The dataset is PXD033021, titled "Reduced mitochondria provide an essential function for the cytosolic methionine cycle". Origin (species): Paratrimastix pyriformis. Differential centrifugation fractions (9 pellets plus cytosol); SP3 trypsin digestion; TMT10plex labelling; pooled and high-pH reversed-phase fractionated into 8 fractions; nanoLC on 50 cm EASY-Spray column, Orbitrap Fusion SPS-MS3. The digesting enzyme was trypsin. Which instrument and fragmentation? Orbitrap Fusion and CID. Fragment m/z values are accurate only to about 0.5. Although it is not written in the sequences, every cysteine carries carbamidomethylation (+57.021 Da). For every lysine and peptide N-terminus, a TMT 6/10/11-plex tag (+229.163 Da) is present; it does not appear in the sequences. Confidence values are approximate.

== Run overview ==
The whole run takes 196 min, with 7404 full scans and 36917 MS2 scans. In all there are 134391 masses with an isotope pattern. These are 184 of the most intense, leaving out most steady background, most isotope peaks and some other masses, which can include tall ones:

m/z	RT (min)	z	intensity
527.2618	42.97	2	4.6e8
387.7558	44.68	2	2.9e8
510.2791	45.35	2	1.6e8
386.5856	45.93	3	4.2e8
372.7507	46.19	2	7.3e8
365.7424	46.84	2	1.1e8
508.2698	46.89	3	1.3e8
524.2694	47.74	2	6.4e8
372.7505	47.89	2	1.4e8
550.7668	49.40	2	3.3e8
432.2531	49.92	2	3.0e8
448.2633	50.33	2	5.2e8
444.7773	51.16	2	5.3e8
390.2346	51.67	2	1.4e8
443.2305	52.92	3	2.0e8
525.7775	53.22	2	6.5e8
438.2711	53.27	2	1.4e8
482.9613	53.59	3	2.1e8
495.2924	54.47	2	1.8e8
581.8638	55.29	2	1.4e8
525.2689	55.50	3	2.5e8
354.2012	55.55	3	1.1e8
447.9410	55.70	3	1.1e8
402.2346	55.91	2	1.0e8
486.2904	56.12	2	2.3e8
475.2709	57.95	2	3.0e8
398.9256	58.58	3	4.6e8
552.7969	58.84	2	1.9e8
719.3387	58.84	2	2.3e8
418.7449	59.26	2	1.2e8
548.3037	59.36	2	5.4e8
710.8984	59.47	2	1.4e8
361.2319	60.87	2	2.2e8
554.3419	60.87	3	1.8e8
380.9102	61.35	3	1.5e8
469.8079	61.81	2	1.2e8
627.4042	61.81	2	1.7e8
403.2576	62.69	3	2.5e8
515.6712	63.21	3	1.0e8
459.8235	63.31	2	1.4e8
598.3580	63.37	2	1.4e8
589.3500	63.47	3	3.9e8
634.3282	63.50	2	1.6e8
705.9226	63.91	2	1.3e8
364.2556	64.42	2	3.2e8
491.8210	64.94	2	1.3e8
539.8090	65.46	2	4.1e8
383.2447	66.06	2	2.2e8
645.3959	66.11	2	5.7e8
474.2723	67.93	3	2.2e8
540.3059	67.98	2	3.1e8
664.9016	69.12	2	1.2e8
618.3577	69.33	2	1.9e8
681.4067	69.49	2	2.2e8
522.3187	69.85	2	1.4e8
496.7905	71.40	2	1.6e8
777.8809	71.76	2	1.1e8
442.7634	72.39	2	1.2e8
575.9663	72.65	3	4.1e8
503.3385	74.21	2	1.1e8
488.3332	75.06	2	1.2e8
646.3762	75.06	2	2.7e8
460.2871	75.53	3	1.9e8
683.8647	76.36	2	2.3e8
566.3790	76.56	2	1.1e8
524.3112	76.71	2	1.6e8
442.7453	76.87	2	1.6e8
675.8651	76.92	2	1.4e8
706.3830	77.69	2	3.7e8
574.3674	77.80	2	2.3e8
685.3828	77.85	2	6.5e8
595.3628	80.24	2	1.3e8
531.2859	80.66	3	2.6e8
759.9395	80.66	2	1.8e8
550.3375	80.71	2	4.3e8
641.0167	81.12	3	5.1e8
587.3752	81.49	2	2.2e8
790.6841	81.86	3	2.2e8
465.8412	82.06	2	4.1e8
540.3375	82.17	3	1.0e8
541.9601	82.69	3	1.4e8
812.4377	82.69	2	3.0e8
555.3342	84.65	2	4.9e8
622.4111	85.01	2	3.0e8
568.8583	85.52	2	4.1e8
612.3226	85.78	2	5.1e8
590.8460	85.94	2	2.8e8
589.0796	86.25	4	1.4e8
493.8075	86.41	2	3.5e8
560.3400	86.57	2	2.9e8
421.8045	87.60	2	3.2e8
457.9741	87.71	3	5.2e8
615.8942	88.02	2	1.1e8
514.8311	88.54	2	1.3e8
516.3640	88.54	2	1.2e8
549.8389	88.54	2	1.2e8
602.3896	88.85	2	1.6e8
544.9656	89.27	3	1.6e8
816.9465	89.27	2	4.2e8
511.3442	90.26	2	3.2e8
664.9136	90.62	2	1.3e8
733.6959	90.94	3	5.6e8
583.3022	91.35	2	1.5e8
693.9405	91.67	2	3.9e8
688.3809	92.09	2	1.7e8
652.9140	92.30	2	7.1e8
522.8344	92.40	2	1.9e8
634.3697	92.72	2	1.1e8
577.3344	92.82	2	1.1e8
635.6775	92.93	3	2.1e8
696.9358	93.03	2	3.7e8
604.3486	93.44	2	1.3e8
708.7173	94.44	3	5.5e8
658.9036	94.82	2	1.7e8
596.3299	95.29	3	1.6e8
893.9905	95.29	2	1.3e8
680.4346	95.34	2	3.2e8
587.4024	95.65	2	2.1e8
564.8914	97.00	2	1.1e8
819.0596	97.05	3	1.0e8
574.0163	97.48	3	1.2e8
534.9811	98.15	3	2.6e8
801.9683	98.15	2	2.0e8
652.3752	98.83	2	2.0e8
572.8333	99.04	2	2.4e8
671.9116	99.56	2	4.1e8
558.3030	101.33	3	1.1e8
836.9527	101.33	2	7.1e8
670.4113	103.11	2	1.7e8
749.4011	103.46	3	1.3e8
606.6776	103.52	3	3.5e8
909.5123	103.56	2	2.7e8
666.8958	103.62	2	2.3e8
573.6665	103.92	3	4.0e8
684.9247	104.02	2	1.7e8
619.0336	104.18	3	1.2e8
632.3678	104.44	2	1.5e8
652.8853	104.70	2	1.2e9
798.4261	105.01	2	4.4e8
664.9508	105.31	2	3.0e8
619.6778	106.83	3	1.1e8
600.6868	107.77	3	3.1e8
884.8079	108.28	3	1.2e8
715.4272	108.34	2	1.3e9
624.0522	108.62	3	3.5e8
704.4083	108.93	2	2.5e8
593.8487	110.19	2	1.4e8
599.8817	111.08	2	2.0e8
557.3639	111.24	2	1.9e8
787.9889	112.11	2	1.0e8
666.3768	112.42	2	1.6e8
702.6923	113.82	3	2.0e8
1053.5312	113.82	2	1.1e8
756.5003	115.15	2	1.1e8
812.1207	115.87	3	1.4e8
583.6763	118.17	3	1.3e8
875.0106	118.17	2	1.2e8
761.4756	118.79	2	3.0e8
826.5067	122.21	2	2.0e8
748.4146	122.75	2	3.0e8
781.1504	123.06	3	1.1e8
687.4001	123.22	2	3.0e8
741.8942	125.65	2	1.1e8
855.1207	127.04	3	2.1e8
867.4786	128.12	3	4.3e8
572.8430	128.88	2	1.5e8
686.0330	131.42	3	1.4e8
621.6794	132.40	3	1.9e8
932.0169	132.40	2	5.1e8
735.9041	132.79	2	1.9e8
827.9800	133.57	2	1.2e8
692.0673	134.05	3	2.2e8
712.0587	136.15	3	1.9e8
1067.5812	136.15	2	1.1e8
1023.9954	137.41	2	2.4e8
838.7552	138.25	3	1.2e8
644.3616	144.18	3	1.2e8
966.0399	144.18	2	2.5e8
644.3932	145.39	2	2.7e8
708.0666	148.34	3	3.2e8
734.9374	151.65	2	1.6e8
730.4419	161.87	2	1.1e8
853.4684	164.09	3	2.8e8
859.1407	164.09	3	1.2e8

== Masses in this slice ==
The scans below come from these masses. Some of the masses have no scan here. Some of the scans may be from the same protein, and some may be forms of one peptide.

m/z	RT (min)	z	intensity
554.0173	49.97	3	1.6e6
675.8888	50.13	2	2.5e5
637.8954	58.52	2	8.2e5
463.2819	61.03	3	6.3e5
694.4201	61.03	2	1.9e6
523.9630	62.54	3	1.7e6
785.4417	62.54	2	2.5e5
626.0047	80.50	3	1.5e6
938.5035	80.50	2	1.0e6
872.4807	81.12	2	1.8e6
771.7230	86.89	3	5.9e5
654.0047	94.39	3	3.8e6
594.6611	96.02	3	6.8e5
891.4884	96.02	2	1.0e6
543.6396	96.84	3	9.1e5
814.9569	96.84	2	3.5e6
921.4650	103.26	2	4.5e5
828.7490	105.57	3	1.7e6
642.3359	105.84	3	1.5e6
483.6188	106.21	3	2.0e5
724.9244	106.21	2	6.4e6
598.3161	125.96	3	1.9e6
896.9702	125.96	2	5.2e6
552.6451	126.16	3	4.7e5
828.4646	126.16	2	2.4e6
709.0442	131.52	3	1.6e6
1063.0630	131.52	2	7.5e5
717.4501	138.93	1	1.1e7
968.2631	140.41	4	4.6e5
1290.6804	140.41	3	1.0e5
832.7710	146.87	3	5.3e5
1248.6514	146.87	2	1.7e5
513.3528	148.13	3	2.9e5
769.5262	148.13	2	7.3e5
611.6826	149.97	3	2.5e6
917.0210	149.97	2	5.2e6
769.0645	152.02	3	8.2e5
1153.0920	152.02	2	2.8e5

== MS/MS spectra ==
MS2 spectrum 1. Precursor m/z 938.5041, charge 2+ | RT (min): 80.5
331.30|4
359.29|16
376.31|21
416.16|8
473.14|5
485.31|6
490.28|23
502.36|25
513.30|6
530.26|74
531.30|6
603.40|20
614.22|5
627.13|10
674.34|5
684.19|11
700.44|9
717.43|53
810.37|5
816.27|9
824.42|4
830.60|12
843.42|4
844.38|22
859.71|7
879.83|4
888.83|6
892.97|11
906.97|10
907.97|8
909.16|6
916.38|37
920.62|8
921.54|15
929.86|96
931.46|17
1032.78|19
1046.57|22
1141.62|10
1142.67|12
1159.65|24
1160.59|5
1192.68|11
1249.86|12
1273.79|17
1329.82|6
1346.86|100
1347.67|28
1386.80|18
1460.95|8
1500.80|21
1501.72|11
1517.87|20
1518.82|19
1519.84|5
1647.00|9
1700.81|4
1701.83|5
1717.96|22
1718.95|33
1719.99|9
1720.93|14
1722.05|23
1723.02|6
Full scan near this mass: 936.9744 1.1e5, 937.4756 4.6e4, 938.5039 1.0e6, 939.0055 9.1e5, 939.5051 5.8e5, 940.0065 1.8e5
Suggested sequence: EGNPGCTTINLNK, 99%
From: C3H1-type domain-containing protein (PAPYR_428, A0ABQ8UVP3)
Matched peaks:
331.30 a1
359.29 b1
376.31 y1
416.16 b2
490.28 y2
502.36 a3
513.30 b3-NH3
530.26 b3
531.30 b3+i
603.40 y3
684.19 b5
700.44 y4-NH3
717.43 y4
830.60 y5
844.38 b6
929.86 p-H2O(2+)
931.46 y6
1032.78 y7
1046.57 b8
1141.62 b9-H2O
1142.67 b9-NH3
1159.65 b9
1160.59 b9+i
1192.68 y8
1249.86 y9
1273.79 b10
1329.82 y10-NH3
1346.86 y10
1347.67 y10+i
1386.80 b11
1460.95 y11
1500.80 b12
1501.72 b12+i
1517.87 y12
1518.82 y12+i

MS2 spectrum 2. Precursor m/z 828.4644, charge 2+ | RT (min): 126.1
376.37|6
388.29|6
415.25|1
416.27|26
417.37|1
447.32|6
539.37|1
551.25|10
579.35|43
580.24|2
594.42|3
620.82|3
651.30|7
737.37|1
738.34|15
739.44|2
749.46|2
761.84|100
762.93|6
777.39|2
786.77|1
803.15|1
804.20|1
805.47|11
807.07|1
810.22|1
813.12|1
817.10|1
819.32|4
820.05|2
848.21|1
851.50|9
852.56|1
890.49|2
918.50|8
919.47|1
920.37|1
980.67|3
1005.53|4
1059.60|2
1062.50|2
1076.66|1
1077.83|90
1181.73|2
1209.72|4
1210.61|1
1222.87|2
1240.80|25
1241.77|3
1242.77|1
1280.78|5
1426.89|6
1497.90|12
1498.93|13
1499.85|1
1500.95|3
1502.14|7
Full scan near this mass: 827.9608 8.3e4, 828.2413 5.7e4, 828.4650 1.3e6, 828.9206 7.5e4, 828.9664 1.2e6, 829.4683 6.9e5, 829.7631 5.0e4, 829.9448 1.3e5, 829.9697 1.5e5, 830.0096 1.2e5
Suggested sequence: WYPEISGFAK, 99%
From: Rho-related protein rac1A (PAPYR_7226, A0ABQ8UJ44)
Matched peaks:
376.37 y1
388.29 a1
416.27 b1
417.37 b1+i
447.32 y2
551.25 a2
579.35 b2
580.24 b2+i
594.42 y3
620.82 y9(2+)
651.30 y4
738.34 y5
739.44 y5+i
805.47 b4
851.50 y6
852.56 y6+i
918.50 b5
919.47 b5+i
980.67 y7
1005.53 b6
1077.83 y8
1209.72 b8
1210.61 b8+i
1240.80 y9
1241.77 y9+i
1280.78 b9

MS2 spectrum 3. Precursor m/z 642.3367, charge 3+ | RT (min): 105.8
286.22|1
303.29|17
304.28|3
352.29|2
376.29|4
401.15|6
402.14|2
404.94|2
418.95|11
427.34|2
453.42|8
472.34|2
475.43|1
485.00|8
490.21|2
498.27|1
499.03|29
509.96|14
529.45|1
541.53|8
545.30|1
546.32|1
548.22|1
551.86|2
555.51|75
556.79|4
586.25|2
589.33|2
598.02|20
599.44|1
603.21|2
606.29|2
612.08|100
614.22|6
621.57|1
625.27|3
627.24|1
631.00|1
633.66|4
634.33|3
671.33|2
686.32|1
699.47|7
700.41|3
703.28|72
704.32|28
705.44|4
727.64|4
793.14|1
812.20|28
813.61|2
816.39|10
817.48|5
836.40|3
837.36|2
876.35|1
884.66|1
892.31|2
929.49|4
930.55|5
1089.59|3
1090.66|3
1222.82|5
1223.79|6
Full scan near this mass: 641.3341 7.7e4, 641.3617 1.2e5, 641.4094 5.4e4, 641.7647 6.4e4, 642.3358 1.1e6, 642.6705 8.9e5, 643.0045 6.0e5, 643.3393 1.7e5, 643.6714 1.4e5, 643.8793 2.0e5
Suggested sequence: LEGGIHCLIPGMDQR, 99%
From: Band 7/Mec-2 family protein (PAPYR_6791, A0ABQ8UGX3)
Matched peaks:
303.29 y2
401.15 y3-NH3
402.14 y3-NH3+i
418.95 b6(2+)
472.34 b2
499.03 b7(2+)
555.51 b8(2+)
606.29 y5
612.08 b9(2+)
699.47 b5
700.41 b5+i
703.28 y6
704.32 y6+i
727.64 y13(2+)
812.20 b13(2+)
816.39 y7
817.48 y7+i
836.40 b6
837.36 b6+i
929.49 y8
1089.59 y9
1222.82 b9

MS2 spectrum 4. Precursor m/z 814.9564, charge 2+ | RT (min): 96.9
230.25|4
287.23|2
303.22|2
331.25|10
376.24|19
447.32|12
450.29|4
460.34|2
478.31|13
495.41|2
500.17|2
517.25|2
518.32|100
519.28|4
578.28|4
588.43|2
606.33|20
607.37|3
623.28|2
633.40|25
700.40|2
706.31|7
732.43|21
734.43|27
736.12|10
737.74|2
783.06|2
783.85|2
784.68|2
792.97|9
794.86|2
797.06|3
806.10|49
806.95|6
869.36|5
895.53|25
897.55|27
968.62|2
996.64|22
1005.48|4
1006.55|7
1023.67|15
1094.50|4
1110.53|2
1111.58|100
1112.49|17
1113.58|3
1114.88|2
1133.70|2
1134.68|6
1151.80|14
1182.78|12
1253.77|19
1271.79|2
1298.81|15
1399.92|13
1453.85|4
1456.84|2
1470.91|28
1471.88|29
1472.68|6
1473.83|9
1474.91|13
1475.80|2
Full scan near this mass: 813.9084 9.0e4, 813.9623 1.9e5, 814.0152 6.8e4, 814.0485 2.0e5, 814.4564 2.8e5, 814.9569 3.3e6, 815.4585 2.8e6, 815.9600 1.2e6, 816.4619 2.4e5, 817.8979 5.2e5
Suggested sequence: TFQQYVDAAK, 99%
From: Ion-transporting P-type ATPase (PAPYR_4941, A0ABQ8UL26)
Matched peaks:
303.22 a1
331.25 b1
376.24 y1
447.32 y2
450.29 a2
460.34 b2-H2O
478.31 b2
518.32 y3
519.28 y3+i
578.28 a3
588.43 b3-H2O
606.33 b3
607.37 b3+i
633.40 y4
706.31 a4
732.43 y5
734.43 b4
806.10 p-H2O(2+)
895.53 y6
897.55 b5
968.62 a6
996.64 b6
1005.48 y7-H2O
1006.55 y7-NH3
1023.67 y7
1094.50 b7-NH3
1111.58 b7
1112.49 b7+i
1133.70 y8-H2O
1134.68 y8-NH3
1151.80 y8
1182.78 b8
1253.77 b9
1298.81 y9

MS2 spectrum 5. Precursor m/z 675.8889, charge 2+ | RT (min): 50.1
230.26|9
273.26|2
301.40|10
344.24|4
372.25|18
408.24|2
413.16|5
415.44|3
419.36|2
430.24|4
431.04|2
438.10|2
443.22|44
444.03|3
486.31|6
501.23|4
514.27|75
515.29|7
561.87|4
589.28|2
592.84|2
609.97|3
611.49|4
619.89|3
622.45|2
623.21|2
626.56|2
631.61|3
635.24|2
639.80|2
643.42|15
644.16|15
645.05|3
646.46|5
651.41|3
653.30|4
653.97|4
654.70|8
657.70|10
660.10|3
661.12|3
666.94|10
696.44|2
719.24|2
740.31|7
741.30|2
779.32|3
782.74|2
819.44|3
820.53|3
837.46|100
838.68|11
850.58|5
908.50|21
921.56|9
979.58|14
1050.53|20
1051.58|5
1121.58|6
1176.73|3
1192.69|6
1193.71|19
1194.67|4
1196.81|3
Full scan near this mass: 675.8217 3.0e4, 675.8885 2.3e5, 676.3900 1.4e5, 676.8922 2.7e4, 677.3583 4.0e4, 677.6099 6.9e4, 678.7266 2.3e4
Suggested sequence: AAAAPPAAAPASR, 99%
From: C3H1-type domain-containing protein (PAPYR_428, A0ABQ8UVP3)
Matched peaks:
273.26 a1
301.40 b1
344.24 a2
372.25 b2
413.16 y4-NH3
415.44 a3
419.36 y9(2+)
430.24 y4
443.22 b3
444.03 b3+i
486.31 a4
501.23 y5
514.27 b4
515.29 b4+i
611.49 b5
643.42 y7
666.94 p-H2O(2+)
740.31 y8
741.30 y8+i
779.32 b7
819.44 y9-H2O
820.53 y9-NH3
837.46 y9
850.58 b8
908.50 y10
921.56 b9
979.58 y11
1050.53 y12
1051.58 y12+i
1176.73 b12

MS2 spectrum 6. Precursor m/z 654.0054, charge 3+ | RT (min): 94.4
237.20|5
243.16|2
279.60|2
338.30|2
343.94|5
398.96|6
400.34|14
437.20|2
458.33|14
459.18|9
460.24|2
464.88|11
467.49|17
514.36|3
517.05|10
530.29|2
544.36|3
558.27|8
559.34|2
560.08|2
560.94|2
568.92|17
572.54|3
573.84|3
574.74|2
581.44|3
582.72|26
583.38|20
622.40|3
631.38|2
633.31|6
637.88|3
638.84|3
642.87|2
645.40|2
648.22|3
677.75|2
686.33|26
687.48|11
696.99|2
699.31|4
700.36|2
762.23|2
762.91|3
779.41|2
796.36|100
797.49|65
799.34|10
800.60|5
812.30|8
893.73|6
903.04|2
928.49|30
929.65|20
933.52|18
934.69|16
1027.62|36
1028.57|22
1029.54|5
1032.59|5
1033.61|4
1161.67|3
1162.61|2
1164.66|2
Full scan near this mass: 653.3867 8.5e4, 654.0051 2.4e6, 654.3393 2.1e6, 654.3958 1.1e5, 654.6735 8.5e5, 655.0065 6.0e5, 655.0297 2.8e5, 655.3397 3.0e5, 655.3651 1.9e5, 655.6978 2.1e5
Suggested sequence: DNVQIEVHPMMVYR, 99%
From: Band 7/Mec-2 family protein (PAPYR_6791, A0ABQ8UGX3)
Matched peaks:
400.34 b5(2+)
437.20 y3
464.88 b6(2+)
467.49 y7(2+)
514.36 b7(2+)
517.05 y8(2+)
530.29 a3
558.27 b3
559.34 b3+i
573.84 b8-H2O(2+)
581.44 y9(2+)
582.72 b8(2+)
622.40 b9-H2O(2+)
637.88 y10(2+)
686.33 b4
687.48 b4+i
696.99 b10(2+)
699.31 y5
700.36 y5+i
779.41 y6-NH3
796.36 y6
797.49 y6+i
799.34 b5 or y13-H2O(2+)
812.30 b12(2+)
928.49 b6
929.65 b6+i
933.52 y7
1027.62 b7
1028.57 b7+i
1032.59 y8
1161.67 y9
1164.66 b8

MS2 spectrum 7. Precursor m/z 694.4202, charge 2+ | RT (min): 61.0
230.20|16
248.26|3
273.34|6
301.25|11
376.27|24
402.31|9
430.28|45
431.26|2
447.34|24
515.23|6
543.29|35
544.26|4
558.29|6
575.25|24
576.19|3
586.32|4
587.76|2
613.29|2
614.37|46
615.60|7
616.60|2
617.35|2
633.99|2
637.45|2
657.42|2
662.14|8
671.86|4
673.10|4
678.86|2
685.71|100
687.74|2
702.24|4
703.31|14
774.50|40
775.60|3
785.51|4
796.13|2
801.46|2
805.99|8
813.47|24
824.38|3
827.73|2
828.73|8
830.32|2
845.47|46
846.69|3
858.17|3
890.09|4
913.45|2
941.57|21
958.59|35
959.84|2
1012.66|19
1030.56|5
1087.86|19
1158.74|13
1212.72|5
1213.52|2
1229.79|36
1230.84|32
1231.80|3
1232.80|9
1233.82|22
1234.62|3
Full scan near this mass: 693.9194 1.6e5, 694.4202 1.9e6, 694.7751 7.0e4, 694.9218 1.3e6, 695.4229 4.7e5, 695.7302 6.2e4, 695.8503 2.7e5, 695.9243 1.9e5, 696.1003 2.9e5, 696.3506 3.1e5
Suggested sequence: AELAAQQAK, 99%
From: Ion-transporting P-type ATPase (PAPYR_4941, A0ABQ8UL26)
Matched peaks:
273.34 a1
301.25 b1
376.27 y1
402.31 a2
430.28 b2
431.26 b2+i
447.34 y2
543.29 b3
544.26 b3+i
558.29 y3-NH3
575.25 y3
576.19 y3+i
614.37 b4
657.42 a5
685.71 p-H2O(2+)
703.31 y4
774.50 y5
775.60 y5+i
785.51 a6
813.47 b6
845.47 y6
941.57 b7
958.59 y7
1012.66 b8

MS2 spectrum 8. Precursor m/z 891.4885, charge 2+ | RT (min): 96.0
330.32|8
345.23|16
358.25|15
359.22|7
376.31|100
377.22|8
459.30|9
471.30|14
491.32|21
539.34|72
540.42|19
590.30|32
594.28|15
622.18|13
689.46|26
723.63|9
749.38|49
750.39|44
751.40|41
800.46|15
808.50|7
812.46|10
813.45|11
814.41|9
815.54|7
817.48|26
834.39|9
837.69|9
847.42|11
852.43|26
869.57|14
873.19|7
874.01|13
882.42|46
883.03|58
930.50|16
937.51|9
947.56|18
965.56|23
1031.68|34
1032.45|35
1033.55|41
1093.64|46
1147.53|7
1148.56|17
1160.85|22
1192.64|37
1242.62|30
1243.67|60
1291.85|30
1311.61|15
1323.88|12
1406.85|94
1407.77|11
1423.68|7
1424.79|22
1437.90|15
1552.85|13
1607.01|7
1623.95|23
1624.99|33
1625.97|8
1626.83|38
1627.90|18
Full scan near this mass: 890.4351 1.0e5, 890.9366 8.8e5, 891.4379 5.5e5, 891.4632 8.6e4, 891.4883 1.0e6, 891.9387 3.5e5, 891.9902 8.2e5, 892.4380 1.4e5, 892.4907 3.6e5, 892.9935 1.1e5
Suggested sequence: DNYETLQVVDK, 99%
From: Rho-related protein rac1A (PAPYR_7226, A0ABQ8UJ44)
Matched peaks:
345.23 b1
358.25 y1-H2O
376.31 y1
377.22 y1+i
459.30 b2
491.32 y2
590.30 y3
594.28 a3
689.46 y4
800.46 y5-NH3
817.48 y5
834.39 b5-H2O
852.43 b5
882.42 p-H2O(2+)
930.50 y6
937.51 a6
947.56 b6-H2O
965.56 b6
1031.68 y7
1093.64 b7
1160.85 y8
1192.64 b8
1291.85 b9
1323.88 y9
1406.85 b10
1407.77 b10+i
1437.90 y10

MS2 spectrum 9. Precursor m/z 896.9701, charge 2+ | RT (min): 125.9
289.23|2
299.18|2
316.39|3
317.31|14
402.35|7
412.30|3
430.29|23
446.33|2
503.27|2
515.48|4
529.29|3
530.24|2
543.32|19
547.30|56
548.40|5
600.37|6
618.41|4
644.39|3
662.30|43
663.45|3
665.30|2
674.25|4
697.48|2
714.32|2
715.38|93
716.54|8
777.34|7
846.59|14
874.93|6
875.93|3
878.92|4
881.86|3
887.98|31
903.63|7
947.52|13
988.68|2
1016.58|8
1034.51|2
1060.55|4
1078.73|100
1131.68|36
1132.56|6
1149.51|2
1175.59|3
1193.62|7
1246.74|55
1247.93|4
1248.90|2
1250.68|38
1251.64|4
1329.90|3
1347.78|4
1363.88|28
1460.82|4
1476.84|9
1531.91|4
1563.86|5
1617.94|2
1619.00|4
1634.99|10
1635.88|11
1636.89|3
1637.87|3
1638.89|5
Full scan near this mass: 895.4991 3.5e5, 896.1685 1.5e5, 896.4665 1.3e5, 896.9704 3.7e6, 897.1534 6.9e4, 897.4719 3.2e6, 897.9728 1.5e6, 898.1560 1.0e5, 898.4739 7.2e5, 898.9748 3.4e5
Suggested sequence: SIIGDMGLDDTLASR, 99%
From: Band 7/Mec-2 family protein (PAPYR_6791, A0ABQ8UGX3)
Matched peaks:
289.23 a1
317.31 b1
402.35 a2
412.30 b2-H2O
430.29 b2
446.33 y4
515.48 a3
529.29 y5-H2O
543.32 b3
547.30 y5
548.40 y5+i
600.37 b4
644.39 y6-H2O
662.30 y6
663.45 y6+i
697.48 b5-H2O
715.38 b5
716.54 b5+i
777.34 y7
846.59 b6
887.98 p-H2O(2+)
903.63 b7
947.52 y9
1016.58 b8
1060.55 y10-H2O
1078.73 y10
1131.68 b9
1132.56 b9+i
1175.59 y11-H2O
1193.62 y11
1246.74 b10
1247.93 b10+i
1250.68 y12
1251.64 y12+i
1329.90 b11-H2O
1347.78 b11
1363.88 y13
1460.82 b12
1476.84 y14
1531.91 b13
1619.00 b14

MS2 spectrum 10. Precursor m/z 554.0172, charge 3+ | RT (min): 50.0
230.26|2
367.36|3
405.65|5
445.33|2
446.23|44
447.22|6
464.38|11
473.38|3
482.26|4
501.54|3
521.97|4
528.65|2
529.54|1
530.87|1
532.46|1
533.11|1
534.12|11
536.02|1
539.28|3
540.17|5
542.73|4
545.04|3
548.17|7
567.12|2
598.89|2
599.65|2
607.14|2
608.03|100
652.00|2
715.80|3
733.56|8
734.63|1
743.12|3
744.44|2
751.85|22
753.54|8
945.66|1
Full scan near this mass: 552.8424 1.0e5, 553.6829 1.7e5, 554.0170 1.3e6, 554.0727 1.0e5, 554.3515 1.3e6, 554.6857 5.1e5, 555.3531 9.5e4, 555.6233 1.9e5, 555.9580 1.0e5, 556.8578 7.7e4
Suggested sequence: TDIRPDKK, 85%
From: Rho-related protein rac1A (PAPYR_7226, A0ABQ8UJ44)
Matched peaks:
367.36 y2(2+)
446.23 b2
447.22 b2+i
464.38 b6(2+) or y4-H2O(2+)
473.38 y4(2+)
548.17 p-H2O(3+)
608.03 y6(2+)
733.56 y2
734.63 y2+i
945.66 y4

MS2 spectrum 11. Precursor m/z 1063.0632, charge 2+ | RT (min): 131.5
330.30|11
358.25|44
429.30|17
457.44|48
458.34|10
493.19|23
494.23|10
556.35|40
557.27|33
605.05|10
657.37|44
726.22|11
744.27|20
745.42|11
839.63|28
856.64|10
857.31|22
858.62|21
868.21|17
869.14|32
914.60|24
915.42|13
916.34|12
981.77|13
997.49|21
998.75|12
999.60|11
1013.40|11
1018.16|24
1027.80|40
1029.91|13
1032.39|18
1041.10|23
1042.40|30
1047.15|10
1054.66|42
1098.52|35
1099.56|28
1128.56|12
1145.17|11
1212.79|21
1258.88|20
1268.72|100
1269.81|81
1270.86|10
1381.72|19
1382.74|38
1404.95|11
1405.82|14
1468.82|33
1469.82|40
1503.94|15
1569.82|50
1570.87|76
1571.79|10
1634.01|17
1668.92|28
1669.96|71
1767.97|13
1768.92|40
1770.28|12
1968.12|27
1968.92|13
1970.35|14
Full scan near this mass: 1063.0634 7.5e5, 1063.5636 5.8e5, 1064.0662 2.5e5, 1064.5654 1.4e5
Suggested sequence: QVVTSLGLTEFVECSAR, 99%
From: Rho-related protein rac1A (PAPYR_7226, A0ABQ8UJ44)
Matched peaks:
330.30 a1
358.25 b1
429.30 a2
457.44 b2
458.34 b2+i
493.19 y4
494.23 y4+i
556.35 b3
657.37 b4
839.63 b6-H2O
914.60 b7
915.42 b7+i
997.49 y8
1027.80 b8
1098.52 y9
1099.56 y9+i
1268.72 y11
1269.81 y11+i
1381.72 y12
1404.95 b11
1468.82 y13
1503.94 b12
1569.82 y14
1668.92 y15
1767.97 y16

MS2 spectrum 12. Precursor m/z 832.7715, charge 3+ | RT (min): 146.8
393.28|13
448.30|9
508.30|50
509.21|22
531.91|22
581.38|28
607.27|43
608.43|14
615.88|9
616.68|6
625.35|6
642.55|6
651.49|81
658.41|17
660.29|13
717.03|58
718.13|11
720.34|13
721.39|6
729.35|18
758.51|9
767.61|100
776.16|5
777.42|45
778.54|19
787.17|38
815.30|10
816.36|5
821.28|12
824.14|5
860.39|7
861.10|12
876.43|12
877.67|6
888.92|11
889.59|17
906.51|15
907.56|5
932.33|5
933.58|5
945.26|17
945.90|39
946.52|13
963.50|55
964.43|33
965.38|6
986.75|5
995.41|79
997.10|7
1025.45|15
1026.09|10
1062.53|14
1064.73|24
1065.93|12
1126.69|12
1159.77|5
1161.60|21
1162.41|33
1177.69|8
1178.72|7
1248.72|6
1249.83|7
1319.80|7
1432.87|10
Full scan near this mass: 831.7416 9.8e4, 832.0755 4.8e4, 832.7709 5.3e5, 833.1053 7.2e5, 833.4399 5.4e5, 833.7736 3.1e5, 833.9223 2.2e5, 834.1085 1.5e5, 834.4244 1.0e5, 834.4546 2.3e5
Suggested sequence: NQSVAFGEVSALTGEGIVDFAR, 99%
From: C3H1-type domain-containing protein (PAPYR_428, A0ABQ8UVP3)
Matched peaks:
393.28 y3
508.30 y4
509.21 y4+i
531.91 b8(2+)
607.27 y5
608.43 y5+i
651.49 b11-H2O(2+)
658.41 b4
660.29 b11(2+)
717.03 b12(2+)
720.34 y6
721.39 y6+i
729.35 b5
758.51 b13-H2O(2+)
767.61 b13(2+)
777.42 y7
778.54 y7+i
787.17 b14-H2O(2+)
860.39 b15(2+)
876.43 b6
888.92 b16(2+)
906.51 y8
907.56 y8+i
933.58 b7
945.90 b17(2+)
946.52 y9-NH3
963.50 y9
964.43 y9+i
995.41 b18(2+)
1062.53 b8
1161.60 b9
1177.69 y11
1178.72 y11+i
1319.80 b11
1432.87 b12

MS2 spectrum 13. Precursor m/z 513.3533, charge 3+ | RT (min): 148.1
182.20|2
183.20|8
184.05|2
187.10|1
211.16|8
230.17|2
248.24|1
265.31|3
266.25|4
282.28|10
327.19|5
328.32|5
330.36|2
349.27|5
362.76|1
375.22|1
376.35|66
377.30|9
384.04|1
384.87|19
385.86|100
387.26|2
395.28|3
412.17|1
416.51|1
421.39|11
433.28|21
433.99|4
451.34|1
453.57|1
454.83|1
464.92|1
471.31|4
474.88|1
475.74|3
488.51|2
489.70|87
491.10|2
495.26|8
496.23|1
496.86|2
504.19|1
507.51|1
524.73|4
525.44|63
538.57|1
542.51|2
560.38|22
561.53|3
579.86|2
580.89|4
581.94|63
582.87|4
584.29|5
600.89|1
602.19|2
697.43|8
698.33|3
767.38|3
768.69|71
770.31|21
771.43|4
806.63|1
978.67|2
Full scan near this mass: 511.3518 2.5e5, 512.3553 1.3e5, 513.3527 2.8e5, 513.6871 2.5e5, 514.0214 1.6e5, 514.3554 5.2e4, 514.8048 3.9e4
Suggested sequence: ALGLLAPLALK, 99%
From: Ion-transporting P-type ATPase (PAPYR_4941, A0ABQ8UL26)
Matched peaks:
349.27 b5(2+)
376.35 y1
377.30 y1+i
384.87 b6(2+)
385.86 y5(2+)
421.39 y6(2+)
433.28 b7(2+)
489.70 b8(2+)
525.44 b9(2+)
560.38 y3
561.53 y3+i
581.94 b10(2+)
584.29 b4
697.43 b5
698.33 b5+i
768.69 b6
770.31 y5
771.43 y5+i
978.67 b8

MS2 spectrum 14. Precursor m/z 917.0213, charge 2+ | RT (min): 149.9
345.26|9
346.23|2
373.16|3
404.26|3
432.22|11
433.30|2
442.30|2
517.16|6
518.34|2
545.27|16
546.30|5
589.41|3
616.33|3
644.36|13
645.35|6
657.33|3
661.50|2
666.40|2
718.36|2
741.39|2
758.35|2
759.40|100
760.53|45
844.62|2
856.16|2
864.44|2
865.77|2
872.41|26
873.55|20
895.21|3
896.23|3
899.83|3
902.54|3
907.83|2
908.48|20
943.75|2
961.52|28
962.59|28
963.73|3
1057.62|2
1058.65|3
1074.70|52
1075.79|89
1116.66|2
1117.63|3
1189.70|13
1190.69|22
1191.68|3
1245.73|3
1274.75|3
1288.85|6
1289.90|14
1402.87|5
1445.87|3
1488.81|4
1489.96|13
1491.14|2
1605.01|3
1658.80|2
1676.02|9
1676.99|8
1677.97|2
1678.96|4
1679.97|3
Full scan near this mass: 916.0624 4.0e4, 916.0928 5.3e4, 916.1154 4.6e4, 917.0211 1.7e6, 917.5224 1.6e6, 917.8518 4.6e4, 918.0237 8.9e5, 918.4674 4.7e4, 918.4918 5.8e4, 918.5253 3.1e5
Suggested sequence: DSLVDLPFQSIITR, 99%
From: Band 7/Mec-2 family protein (PAPYR_6791, A0ABQ8UGX3)
Matched peaks:
345.26 b1
404.26 a2
432.22 b2
433.30 b2+i
517.16 a3
545.27 b3
546.30 b3+i
589.41 y5
616.33 a4
644.36 b4
645.35 b4+i
741.39 b5-H2O
759.40 b5
760.53 b5+i
864.44 y7
872.41 b6
961.52 y8
1057.62 y9-NH3
1074.70 y9
1116.66 b8
1189.70 y10
1288.85 y11
1488.81 y13

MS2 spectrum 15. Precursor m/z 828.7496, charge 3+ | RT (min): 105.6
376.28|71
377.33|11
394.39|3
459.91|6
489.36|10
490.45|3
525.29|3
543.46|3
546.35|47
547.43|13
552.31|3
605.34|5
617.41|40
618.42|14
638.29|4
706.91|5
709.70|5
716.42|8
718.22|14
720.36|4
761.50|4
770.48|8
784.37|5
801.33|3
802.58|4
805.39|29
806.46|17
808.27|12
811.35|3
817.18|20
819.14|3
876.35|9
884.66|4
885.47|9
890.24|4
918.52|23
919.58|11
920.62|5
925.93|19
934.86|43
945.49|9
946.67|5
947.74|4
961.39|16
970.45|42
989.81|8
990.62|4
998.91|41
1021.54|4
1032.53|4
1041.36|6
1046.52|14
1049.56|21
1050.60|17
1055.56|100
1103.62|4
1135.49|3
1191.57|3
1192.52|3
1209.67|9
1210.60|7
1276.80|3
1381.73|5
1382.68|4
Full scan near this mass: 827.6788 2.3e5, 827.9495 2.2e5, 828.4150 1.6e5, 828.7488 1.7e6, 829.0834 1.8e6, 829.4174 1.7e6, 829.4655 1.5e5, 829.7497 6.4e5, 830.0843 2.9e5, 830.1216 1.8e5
Suggested sequence: SAGCTVLMCGDGTNDVAGIK, 99%
From: Ion-transporting P-type ATPase (PAPYR_4941, A0ABQ8UL26)
Matched peaks:
376.28 y1
377.33 y1+i
489.36 y2
490.45 y2+i
546.35 y3
547.43 y3+i
552.31 y9(2+)
605.34 b4
617.41 y4
618.42 y4+i
638.29 y11(2+)
716.42 y5
718.22 y12(2+)
761.50 b13-H2O(2+)
770.48 b13(2+)
784.37 y13(2+)
805.39 b6
806.46 b6+i
876.35 b15-H2O(2+) or b15-NH3(2+)
918.52 b7
919.58 b7+i
934.86 b16(2+)
945.49 y7
946.67 y7+i
961.39 b17-H2O(2+) or b17-NH3(2+)
998.91 b18(2+)
1021.54 a8
1046.52 y8
1049.56 b8
1050.60 b8+i
1103.62 y9
1191.57 b9-H2O
1209.67 b9
1210.60 b9+i
1381.73 b11
1382.68 b11+i

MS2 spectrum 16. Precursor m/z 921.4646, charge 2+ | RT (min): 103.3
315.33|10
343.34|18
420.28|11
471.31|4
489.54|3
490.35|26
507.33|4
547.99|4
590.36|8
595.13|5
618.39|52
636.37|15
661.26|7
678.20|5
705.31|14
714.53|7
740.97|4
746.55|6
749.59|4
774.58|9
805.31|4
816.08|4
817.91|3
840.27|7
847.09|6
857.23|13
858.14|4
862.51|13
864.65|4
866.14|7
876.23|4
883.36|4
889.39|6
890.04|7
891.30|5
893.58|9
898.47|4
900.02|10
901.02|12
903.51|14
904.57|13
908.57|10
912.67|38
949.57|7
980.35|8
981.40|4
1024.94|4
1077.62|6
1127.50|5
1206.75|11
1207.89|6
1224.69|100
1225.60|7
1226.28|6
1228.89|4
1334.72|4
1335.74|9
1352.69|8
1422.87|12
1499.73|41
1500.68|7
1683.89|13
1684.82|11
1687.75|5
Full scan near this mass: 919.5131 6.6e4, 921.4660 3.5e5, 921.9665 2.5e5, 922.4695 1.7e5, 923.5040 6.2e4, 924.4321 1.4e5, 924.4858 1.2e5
Suggested sequence: IFQPFSQESEGSTR, 99%
From: Ion-transporting P-type ATPase (PAPYR_4941, A0ABQ8UL26)
Matched peaks:
315.33 a1
343.34 b1
420.28 y4
490.35 b2
590.36 a3
618.39 b3
636.37 y6
862.51 b5
893.58 y8
912.67 p-H2O(2+)
949.57 b6
980.35 y9
981.40 y9+i
1077.62 b7
1127.50 y10
1206.75 b8
1207.89 b8+i
1224.69 y11
1225.60 y11+i
1334.72 y12-H2O
1335.74 y12-NH3
1352.69 y12
1422.87 b10
1499.73 y13
1500.68 y13+i

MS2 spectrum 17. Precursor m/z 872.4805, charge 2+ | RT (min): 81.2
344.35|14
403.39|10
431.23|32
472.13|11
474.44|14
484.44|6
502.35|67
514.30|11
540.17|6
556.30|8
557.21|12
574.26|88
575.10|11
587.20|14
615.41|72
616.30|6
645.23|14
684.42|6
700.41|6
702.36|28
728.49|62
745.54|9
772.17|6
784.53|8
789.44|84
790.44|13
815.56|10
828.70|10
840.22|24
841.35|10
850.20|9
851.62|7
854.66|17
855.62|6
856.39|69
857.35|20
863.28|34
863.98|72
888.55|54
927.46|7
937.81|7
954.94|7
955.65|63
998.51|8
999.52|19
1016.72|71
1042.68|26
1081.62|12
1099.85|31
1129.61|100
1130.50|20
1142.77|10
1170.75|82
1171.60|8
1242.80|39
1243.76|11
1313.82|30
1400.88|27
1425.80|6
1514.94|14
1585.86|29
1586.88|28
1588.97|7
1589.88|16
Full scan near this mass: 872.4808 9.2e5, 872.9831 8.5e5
Suggested sequence: NSAILQVSGAPGTSGR, 99%
From: Ion-transporting P-type ATPase (PAPYR_4941, A0ABQ8UL26)
Matched peaks:
344.35 b1
403.39 a2
431.23 b2
474.44 a3
484.44 b3-H2O
502.35 b3
556.30 y6-H2O
574.26 y6
575.10 y6+i
615.41 b4
616.30 b4+i
684.42 y8-H2O
702.36 y8
728.49 b5
789.44 y9
790.44 y9+i
856.39 b6
857.35 b6+i
863.28 p-H2O(2+)
888.55 y10
937.81 b7-H2O
955.65 b7
998.51 y11-H2O
999.52 y11-NH3
1016.72 y11
1042.68 b8
1081.62 b9-H2O
1129.61 y12
1130.50 y12+i
1142.77 a10
1170.75 b10
1171.60 b10+i
1242.80 y13
1243.76 y13+i
1313.82 y14
1400.88 y15
1425.80 b13

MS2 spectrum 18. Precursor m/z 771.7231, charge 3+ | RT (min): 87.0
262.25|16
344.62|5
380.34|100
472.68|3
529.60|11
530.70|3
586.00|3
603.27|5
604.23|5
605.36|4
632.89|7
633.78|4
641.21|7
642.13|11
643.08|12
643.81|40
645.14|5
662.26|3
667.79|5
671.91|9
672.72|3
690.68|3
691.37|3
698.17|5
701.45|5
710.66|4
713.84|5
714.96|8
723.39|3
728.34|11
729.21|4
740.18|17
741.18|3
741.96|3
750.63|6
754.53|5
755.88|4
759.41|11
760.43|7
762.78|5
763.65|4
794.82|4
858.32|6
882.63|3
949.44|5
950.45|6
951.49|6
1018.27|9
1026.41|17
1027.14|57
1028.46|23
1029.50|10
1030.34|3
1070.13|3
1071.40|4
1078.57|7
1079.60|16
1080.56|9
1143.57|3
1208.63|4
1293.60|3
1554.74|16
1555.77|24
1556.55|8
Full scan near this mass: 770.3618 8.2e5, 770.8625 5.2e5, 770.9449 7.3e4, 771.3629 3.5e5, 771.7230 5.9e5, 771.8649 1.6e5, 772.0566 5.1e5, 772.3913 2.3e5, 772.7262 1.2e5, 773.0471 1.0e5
Suggested sequence: GKDPSNIDGLCFSSDSR, 99%
From: Autophagy-related protein 18d (PAPYR_11506, A0ABQ8U8H3)
Matched peaks:
262.25 y2
380.34 b3(2+)
529.60 b6(2+)
586.00 b7(2+)
643.81 b8(2+)
671.91 b9(2+)
698.17 y6
728.34 b10(2+)
759.41 b3
858.32 y7
1026.41 b15(2+)
1028.46 y9
1029.50 y9+i
1070.13 b16(2+)
1143.57 y10
1554.74 y14

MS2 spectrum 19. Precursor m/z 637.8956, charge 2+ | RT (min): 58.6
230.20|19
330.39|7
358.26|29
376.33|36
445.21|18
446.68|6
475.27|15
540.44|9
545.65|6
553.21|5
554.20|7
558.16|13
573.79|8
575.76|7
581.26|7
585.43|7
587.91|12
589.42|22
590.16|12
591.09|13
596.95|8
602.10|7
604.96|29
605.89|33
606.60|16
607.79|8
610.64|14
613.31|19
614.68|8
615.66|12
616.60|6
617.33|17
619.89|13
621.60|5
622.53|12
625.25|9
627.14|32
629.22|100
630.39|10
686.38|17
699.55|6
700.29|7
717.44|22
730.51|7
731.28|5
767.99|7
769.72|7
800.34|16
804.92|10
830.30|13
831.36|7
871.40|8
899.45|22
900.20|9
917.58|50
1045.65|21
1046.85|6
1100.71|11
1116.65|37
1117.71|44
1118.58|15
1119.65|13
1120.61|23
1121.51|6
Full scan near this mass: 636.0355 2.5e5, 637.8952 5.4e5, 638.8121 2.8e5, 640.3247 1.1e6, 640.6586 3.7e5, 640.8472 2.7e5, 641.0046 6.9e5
Suggested sequence: QSLQNVK, 99%
From: Rho-related protein rac1A (PAPYR_7226, A0ABQ8UJ44)
Matched peaks:
358.26 b1
376.33 y1
445.21 b2
475.27 y2
589.42 y3
629.22 p-H2O(2+)
686.38 b4
717.44 y4
800.34 b5
899.45 b6
917.58 y6

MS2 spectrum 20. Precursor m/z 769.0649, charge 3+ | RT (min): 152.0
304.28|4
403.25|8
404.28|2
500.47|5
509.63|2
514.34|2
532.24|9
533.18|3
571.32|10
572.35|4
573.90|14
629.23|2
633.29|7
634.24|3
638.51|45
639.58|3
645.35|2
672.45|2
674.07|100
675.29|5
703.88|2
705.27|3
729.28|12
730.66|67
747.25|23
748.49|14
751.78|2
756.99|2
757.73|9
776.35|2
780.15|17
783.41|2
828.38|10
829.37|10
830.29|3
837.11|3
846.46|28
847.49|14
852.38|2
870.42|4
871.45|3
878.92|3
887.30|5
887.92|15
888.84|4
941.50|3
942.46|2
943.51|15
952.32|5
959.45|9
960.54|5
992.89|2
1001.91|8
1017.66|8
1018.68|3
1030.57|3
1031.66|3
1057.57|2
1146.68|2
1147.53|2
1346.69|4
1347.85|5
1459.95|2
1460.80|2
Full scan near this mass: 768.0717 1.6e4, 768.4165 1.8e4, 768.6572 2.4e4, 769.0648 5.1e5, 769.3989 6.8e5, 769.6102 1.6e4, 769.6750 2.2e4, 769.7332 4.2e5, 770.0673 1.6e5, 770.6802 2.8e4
Suggested sequence: IDLPDSFEEAIVNTEVER, 99%
From: SPFH domain/band 7 family protein (PAPYR_5091, A0ABQ8UII3)
Matched peaks:
304.28 y2
403.25 y3
404.28 y3+i
532.24 y4
533.18 y4+i
571.32 b3
572.35 b3+i
573.90 b8(2+)
633.29 y5
634.24 y5+i
638.51 b9(2+)
674.07 b10(2+)
729.28 y6-H2O
730.66 b11(2+)
747.25 y6
780.15 b12(2+)
783.41 b5
828.38 y7-H2O or b13-H2O(2+)
829.37 y7-NH3
830.29 y7-NH3+i
837.11 b13(2+)
846.46 y7
847.49 y7+i
852.38 b6-H2O
870.42 b6
887.92 b14(2+)
941.50 y8-H2O
959.45 y8
960.54 y8+i
1017.66 b7
1018.68 b7+i
1030.57 y9
1146.68 b8
1346.69 b10

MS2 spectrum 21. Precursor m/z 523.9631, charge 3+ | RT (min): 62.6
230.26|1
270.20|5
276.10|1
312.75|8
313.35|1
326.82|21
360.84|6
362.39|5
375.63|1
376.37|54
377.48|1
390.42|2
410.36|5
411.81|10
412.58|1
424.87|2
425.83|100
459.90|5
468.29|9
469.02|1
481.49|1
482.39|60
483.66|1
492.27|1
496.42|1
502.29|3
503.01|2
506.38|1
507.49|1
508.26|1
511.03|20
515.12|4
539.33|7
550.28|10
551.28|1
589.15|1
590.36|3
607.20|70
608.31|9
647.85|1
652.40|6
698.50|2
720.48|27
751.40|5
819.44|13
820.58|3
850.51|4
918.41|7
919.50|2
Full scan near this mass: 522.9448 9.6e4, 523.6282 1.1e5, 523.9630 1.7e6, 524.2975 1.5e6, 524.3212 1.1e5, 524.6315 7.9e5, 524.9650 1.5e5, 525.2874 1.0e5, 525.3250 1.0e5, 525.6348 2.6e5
Suggested sequence: THAIVVLGCNTR, 99%
From: DUF218 domain (PAPYR_1588, A0ABQ8URY1)
Matched peaks:
270.20 b3(2+)
326.82 b4(2+)
360.84 y6(2+)
376.37 b5(2+)
410.36 y7(2+)
425.83 b6(2+)
459.90 y8(2+)
468.29 b2
482.39 b7(2+)
511.03 b8(2+)
539.33 b3
550.28 y4
551.28 y4+i
607.20 y5
608.31 y5+i
652.40 b4
698.50 b11(2+)
720.48 y6
751.40 b5
819.44 y7
820.58 y7+i
850.51 b6
918.41 y8
919.50 y8+i

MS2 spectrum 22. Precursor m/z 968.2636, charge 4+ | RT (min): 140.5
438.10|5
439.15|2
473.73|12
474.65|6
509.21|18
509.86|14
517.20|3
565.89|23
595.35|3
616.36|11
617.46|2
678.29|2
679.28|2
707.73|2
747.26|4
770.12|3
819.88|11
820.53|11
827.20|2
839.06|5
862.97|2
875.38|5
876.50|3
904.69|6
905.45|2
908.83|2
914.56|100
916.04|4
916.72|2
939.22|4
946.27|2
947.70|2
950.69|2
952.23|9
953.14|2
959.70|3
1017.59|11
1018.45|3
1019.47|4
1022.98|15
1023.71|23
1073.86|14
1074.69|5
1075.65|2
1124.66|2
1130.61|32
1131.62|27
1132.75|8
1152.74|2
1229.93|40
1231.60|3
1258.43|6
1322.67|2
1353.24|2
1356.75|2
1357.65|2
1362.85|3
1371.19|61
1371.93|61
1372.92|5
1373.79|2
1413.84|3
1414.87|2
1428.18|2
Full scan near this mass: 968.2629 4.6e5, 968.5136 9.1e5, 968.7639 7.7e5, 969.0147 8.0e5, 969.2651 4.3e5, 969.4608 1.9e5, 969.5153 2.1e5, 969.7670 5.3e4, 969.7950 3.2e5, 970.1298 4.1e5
Suggested sequence: GTEVMQAALPEGPLTTPAGAPIPRPPDGGCPAFVLR, 90%
From: Ion-transporting P-type ATPase (PAPYR_4941, A0ABQ8UL26)
Matched peaks:
473.73 b7(2+)
509.21 b8(2+)
517.20 b3
565.89 b9(2+)
616.36 b4
617.46 b4+i
747.26 b5
770.12 y14(2+)
819.88 y24(3+)
875.38 b6
876.50 b6+i
914.56 y27(3+)
939.22 y18(2+)
952.23 y28(3+)
1017.59 b8
1018.45 b8+i
1022.98 y20(2+)
1073.86 y21(2+)
1130.61 b9
1131.62 b9+i
1356.75 b11
1371.19 y27(2+)
1413.84 b12
1414.87 b12+i

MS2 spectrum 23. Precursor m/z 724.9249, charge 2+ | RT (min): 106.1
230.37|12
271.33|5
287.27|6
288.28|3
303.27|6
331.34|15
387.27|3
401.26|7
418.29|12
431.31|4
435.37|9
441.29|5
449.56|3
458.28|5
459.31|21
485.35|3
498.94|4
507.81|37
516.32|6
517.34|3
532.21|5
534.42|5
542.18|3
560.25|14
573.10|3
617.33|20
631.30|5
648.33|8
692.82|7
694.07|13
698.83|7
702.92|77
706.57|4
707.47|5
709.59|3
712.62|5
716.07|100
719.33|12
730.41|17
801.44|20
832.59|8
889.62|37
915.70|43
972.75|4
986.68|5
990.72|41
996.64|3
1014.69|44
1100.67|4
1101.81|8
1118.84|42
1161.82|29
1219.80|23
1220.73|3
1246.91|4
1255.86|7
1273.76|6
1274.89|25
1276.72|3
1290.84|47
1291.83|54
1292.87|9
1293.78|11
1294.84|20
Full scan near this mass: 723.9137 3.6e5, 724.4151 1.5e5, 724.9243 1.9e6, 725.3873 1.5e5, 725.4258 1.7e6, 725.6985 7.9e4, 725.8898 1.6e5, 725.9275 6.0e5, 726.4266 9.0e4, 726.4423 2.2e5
Suggested sequence: TQTGLANVFLR, 99%
From: Rho-related protein rac1A (PAPYR_7226, A0ABQ8UJ44)
Matched peaks:
271.33 y2-NH3
303.27 a1
331.34 b1
418.29 y3-NH3
431.31 a2
435.37 y3
441.29 b2-H2O
459.31 b2
534.42 y4
560.25 b3 or y10(2+)
617.33 b4
648.33 y5
712.62 b5-H2O
716.07 p-H2O(2+)
719.33 y6
730.41 b5
801.44 b6
832.59 y7
889.62 y8
915.70 b7
972.75 y9-H2O
986.68 a8
990.72 y9
996.64 b8-H2O
1014.69 b8
1100.67 y10-H2O
1101.81 y10-NH3
1118.84 y10
1161.82 b9
1246.91 a10
1274.89 b10

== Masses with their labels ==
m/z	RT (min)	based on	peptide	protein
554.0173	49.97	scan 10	TDIRPDKK	Rho-related protein rac1A (A0ABQ8UJ44)
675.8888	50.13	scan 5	AAAAPPAAAPASR	C3H1-type domain-containing protein (A0ABQ8UVP3)
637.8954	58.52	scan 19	QSLQNVK	Rho-related protein rac1A (A0ABQ8UJ44)
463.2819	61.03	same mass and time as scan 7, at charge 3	AELAAQQAK	Ion-transporting P-type ATPase (A0ABQ8UL26)
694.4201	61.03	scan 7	AELAAQQAK	Ion-transporting P-type ATPase (A0ABQ8UL26)
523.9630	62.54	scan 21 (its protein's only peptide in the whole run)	THAIVVLGCNTR	DUF218 domain (A0ABQ8URY1) (rests on one peptide)
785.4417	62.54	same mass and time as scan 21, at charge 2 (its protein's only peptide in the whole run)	THAIVVLGCNTR	DUF218 domain (A0ABQ8URY1) (rests on one peptide)
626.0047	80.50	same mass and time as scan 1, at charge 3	EGNPGCTTINLNK	C3H1-type domain-containing protein (A0ABQ8UVP3)
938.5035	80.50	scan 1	EGNPGCTTINLNK	C3H1-type domain-containing protein (A0ABQ8UVP3)
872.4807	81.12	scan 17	NSAILQVSGAPGTSGR	Ion-transporting P-type ATPase (A0ABQ8UL26)
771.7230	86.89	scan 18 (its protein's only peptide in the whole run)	GKDPSNIDGLCFSSDSR	Autophagy-related protein 18d (A0ABQ8U8H3) (rests on one peptide)
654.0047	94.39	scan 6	DNVQIEVHPMMVYR	Band 7/Mec-2 family protein (A0ABQ8UGX3)
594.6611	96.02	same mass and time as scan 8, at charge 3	DNYETLQVVDK	Rho-related protein rac1A (A0ABQ8UJ44)
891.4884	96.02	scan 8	DNYETLQVVDK	Rho-related protein rac1A (A0ABQ8UJ44)
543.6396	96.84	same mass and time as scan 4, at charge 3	TFQQYVDAAK	Ion-transporting P-type ATPase (A0ABQ8UL26)
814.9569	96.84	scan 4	TFQQYVDAAK	Ion-transporting P-type ATPase (A0ABQ8UL26)
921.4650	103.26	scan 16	IFQPFSQESEGSTR	Ion-transporting P-type ATPase (A0ABQ8UL26)
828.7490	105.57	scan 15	SAGCTVLMCGDGTNDVAGIK	Ion-transporting P-type ATPase (A0ABQ8UL26)
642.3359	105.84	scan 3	LEGGIHCLIPGMDQR	Band 7/Mec-2 family protein (A0ABQ8UGX3)
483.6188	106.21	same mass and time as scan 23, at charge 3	TQTGLANVFLR	Rho-related protein rac1A (A0ABQ8UJ44)
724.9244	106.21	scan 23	TQTGLANVFLR	Rho-related protein rac1A (A0ABQ8UJ44)
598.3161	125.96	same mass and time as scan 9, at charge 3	SIIGDMGLDDTLASR	Band 7/Mec-2 family protein (A0ABQ8UGX3)
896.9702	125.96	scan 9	SIIGDMGLDDTLASR	Band 7/Mec-2 family protein (A0ABQ8UGX3)
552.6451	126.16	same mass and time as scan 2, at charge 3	WYPEISGFAK	Rho-related protein rac1A (A0ABQ8UJ44)
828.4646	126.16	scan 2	WYPEISGFAK	Rho-related protein rac1A (A0ABQ8UJ44)
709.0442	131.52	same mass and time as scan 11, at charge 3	QVVTSLGLTEFVECSAR	Rho-related protein rac1A (A0ABQ8UJ44)
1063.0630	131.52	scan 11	QVVTSLGLTEFVECSAR	Rho-related protein rac1A (A0ABQ8UJ44)
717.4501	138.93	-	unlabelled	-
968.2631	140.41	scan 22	GTEVMQAALPEGPLTTPAGAPIPRPPDGGCPAFVLR	Ion-transporting P-type ATPase (A0ABQ8UL26)
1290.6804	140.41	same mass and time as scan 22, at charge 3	GTEVMQAALPEGPLTTPAGAPIPRPPDGGCPAFVLR	Ion-transporting P-type ATPase (A0ABQ8UL26)
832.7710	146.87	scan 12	NQSVAFGEVSALTGEGIVDFAR	C3H1-type domain-containing protein (A0ABQ8UVP3)
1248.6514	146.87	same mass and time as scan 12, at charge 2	NQSVAFGEVSALTGEGIVDFAR	C3H1-type domain-containing protein (A0ABQ8UVP3)
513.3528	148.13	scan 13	ALGLLAPLALK	Ion-transporting P-type ATPase (A0ABQ8UL26)
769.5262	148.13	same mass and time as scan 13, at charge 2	ALGLLAPLALK	Ion-transporting P-type ATPase (A0ABQ8UL26)
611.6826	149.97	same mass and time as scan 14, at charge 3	DSLVDLPFQSIITR	Band 7/Mec-2 family protein (A0ABQ8UGX3)
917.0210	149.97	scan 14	DSLVDLPFQSIITR	Band 7/Mec-2 family protein (A0ABQ8UGX3)
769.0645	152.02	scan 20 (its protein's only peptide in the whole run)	IDLPDSFEEAIVNTEVER	SPFH domain/band 7 family protein (A0ABQ8UII3) (rests on one peptide)
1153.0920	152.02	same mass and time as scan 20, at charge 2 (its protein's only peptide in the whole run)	IDLPDSFEEAIVNTEVER	SPFH domain/band 7 family protein (A0ABQ8UII3) (rests on one peptide)

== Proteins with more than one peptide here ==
- Scans 1, 5 and 12: 3 peptides of C3H1-type domain-containing protein (PAPYR_428, A0ABQ8UVP3). These scans cover residues 166-187, 204-216 and 1503-1515 of its 3160 residues.
- Scans 2, 8, 10, 11, 19 and 23: 6 peptides of Rho-related protein rac1A (PAPYR_7226, A0ABQ8UJ44). These scans cover residues 46-56, 120-126, 129-138, 151-158 and 173-200 of its 222 residues.
- Scans 3, 6, 9 and 14: 4 peptides of Band 7/Mec-2 family protein (PAPYR_6791, A0ABQ8UGX3). These scans cover residues 164-178, 217-244 and 272-286 of its 467 residues.
- Scans 4, 7, 13, 15, 16, 17 and 22: 7 peptides of Ion-transporting P-type ATPase (PAPYR_4941, A0ABQ8UL26). These scans cover residues 105-114, 363-398, 603-618, 816-835, 928-936, 1783-1793 and 1913-1926 of its 3622 residues.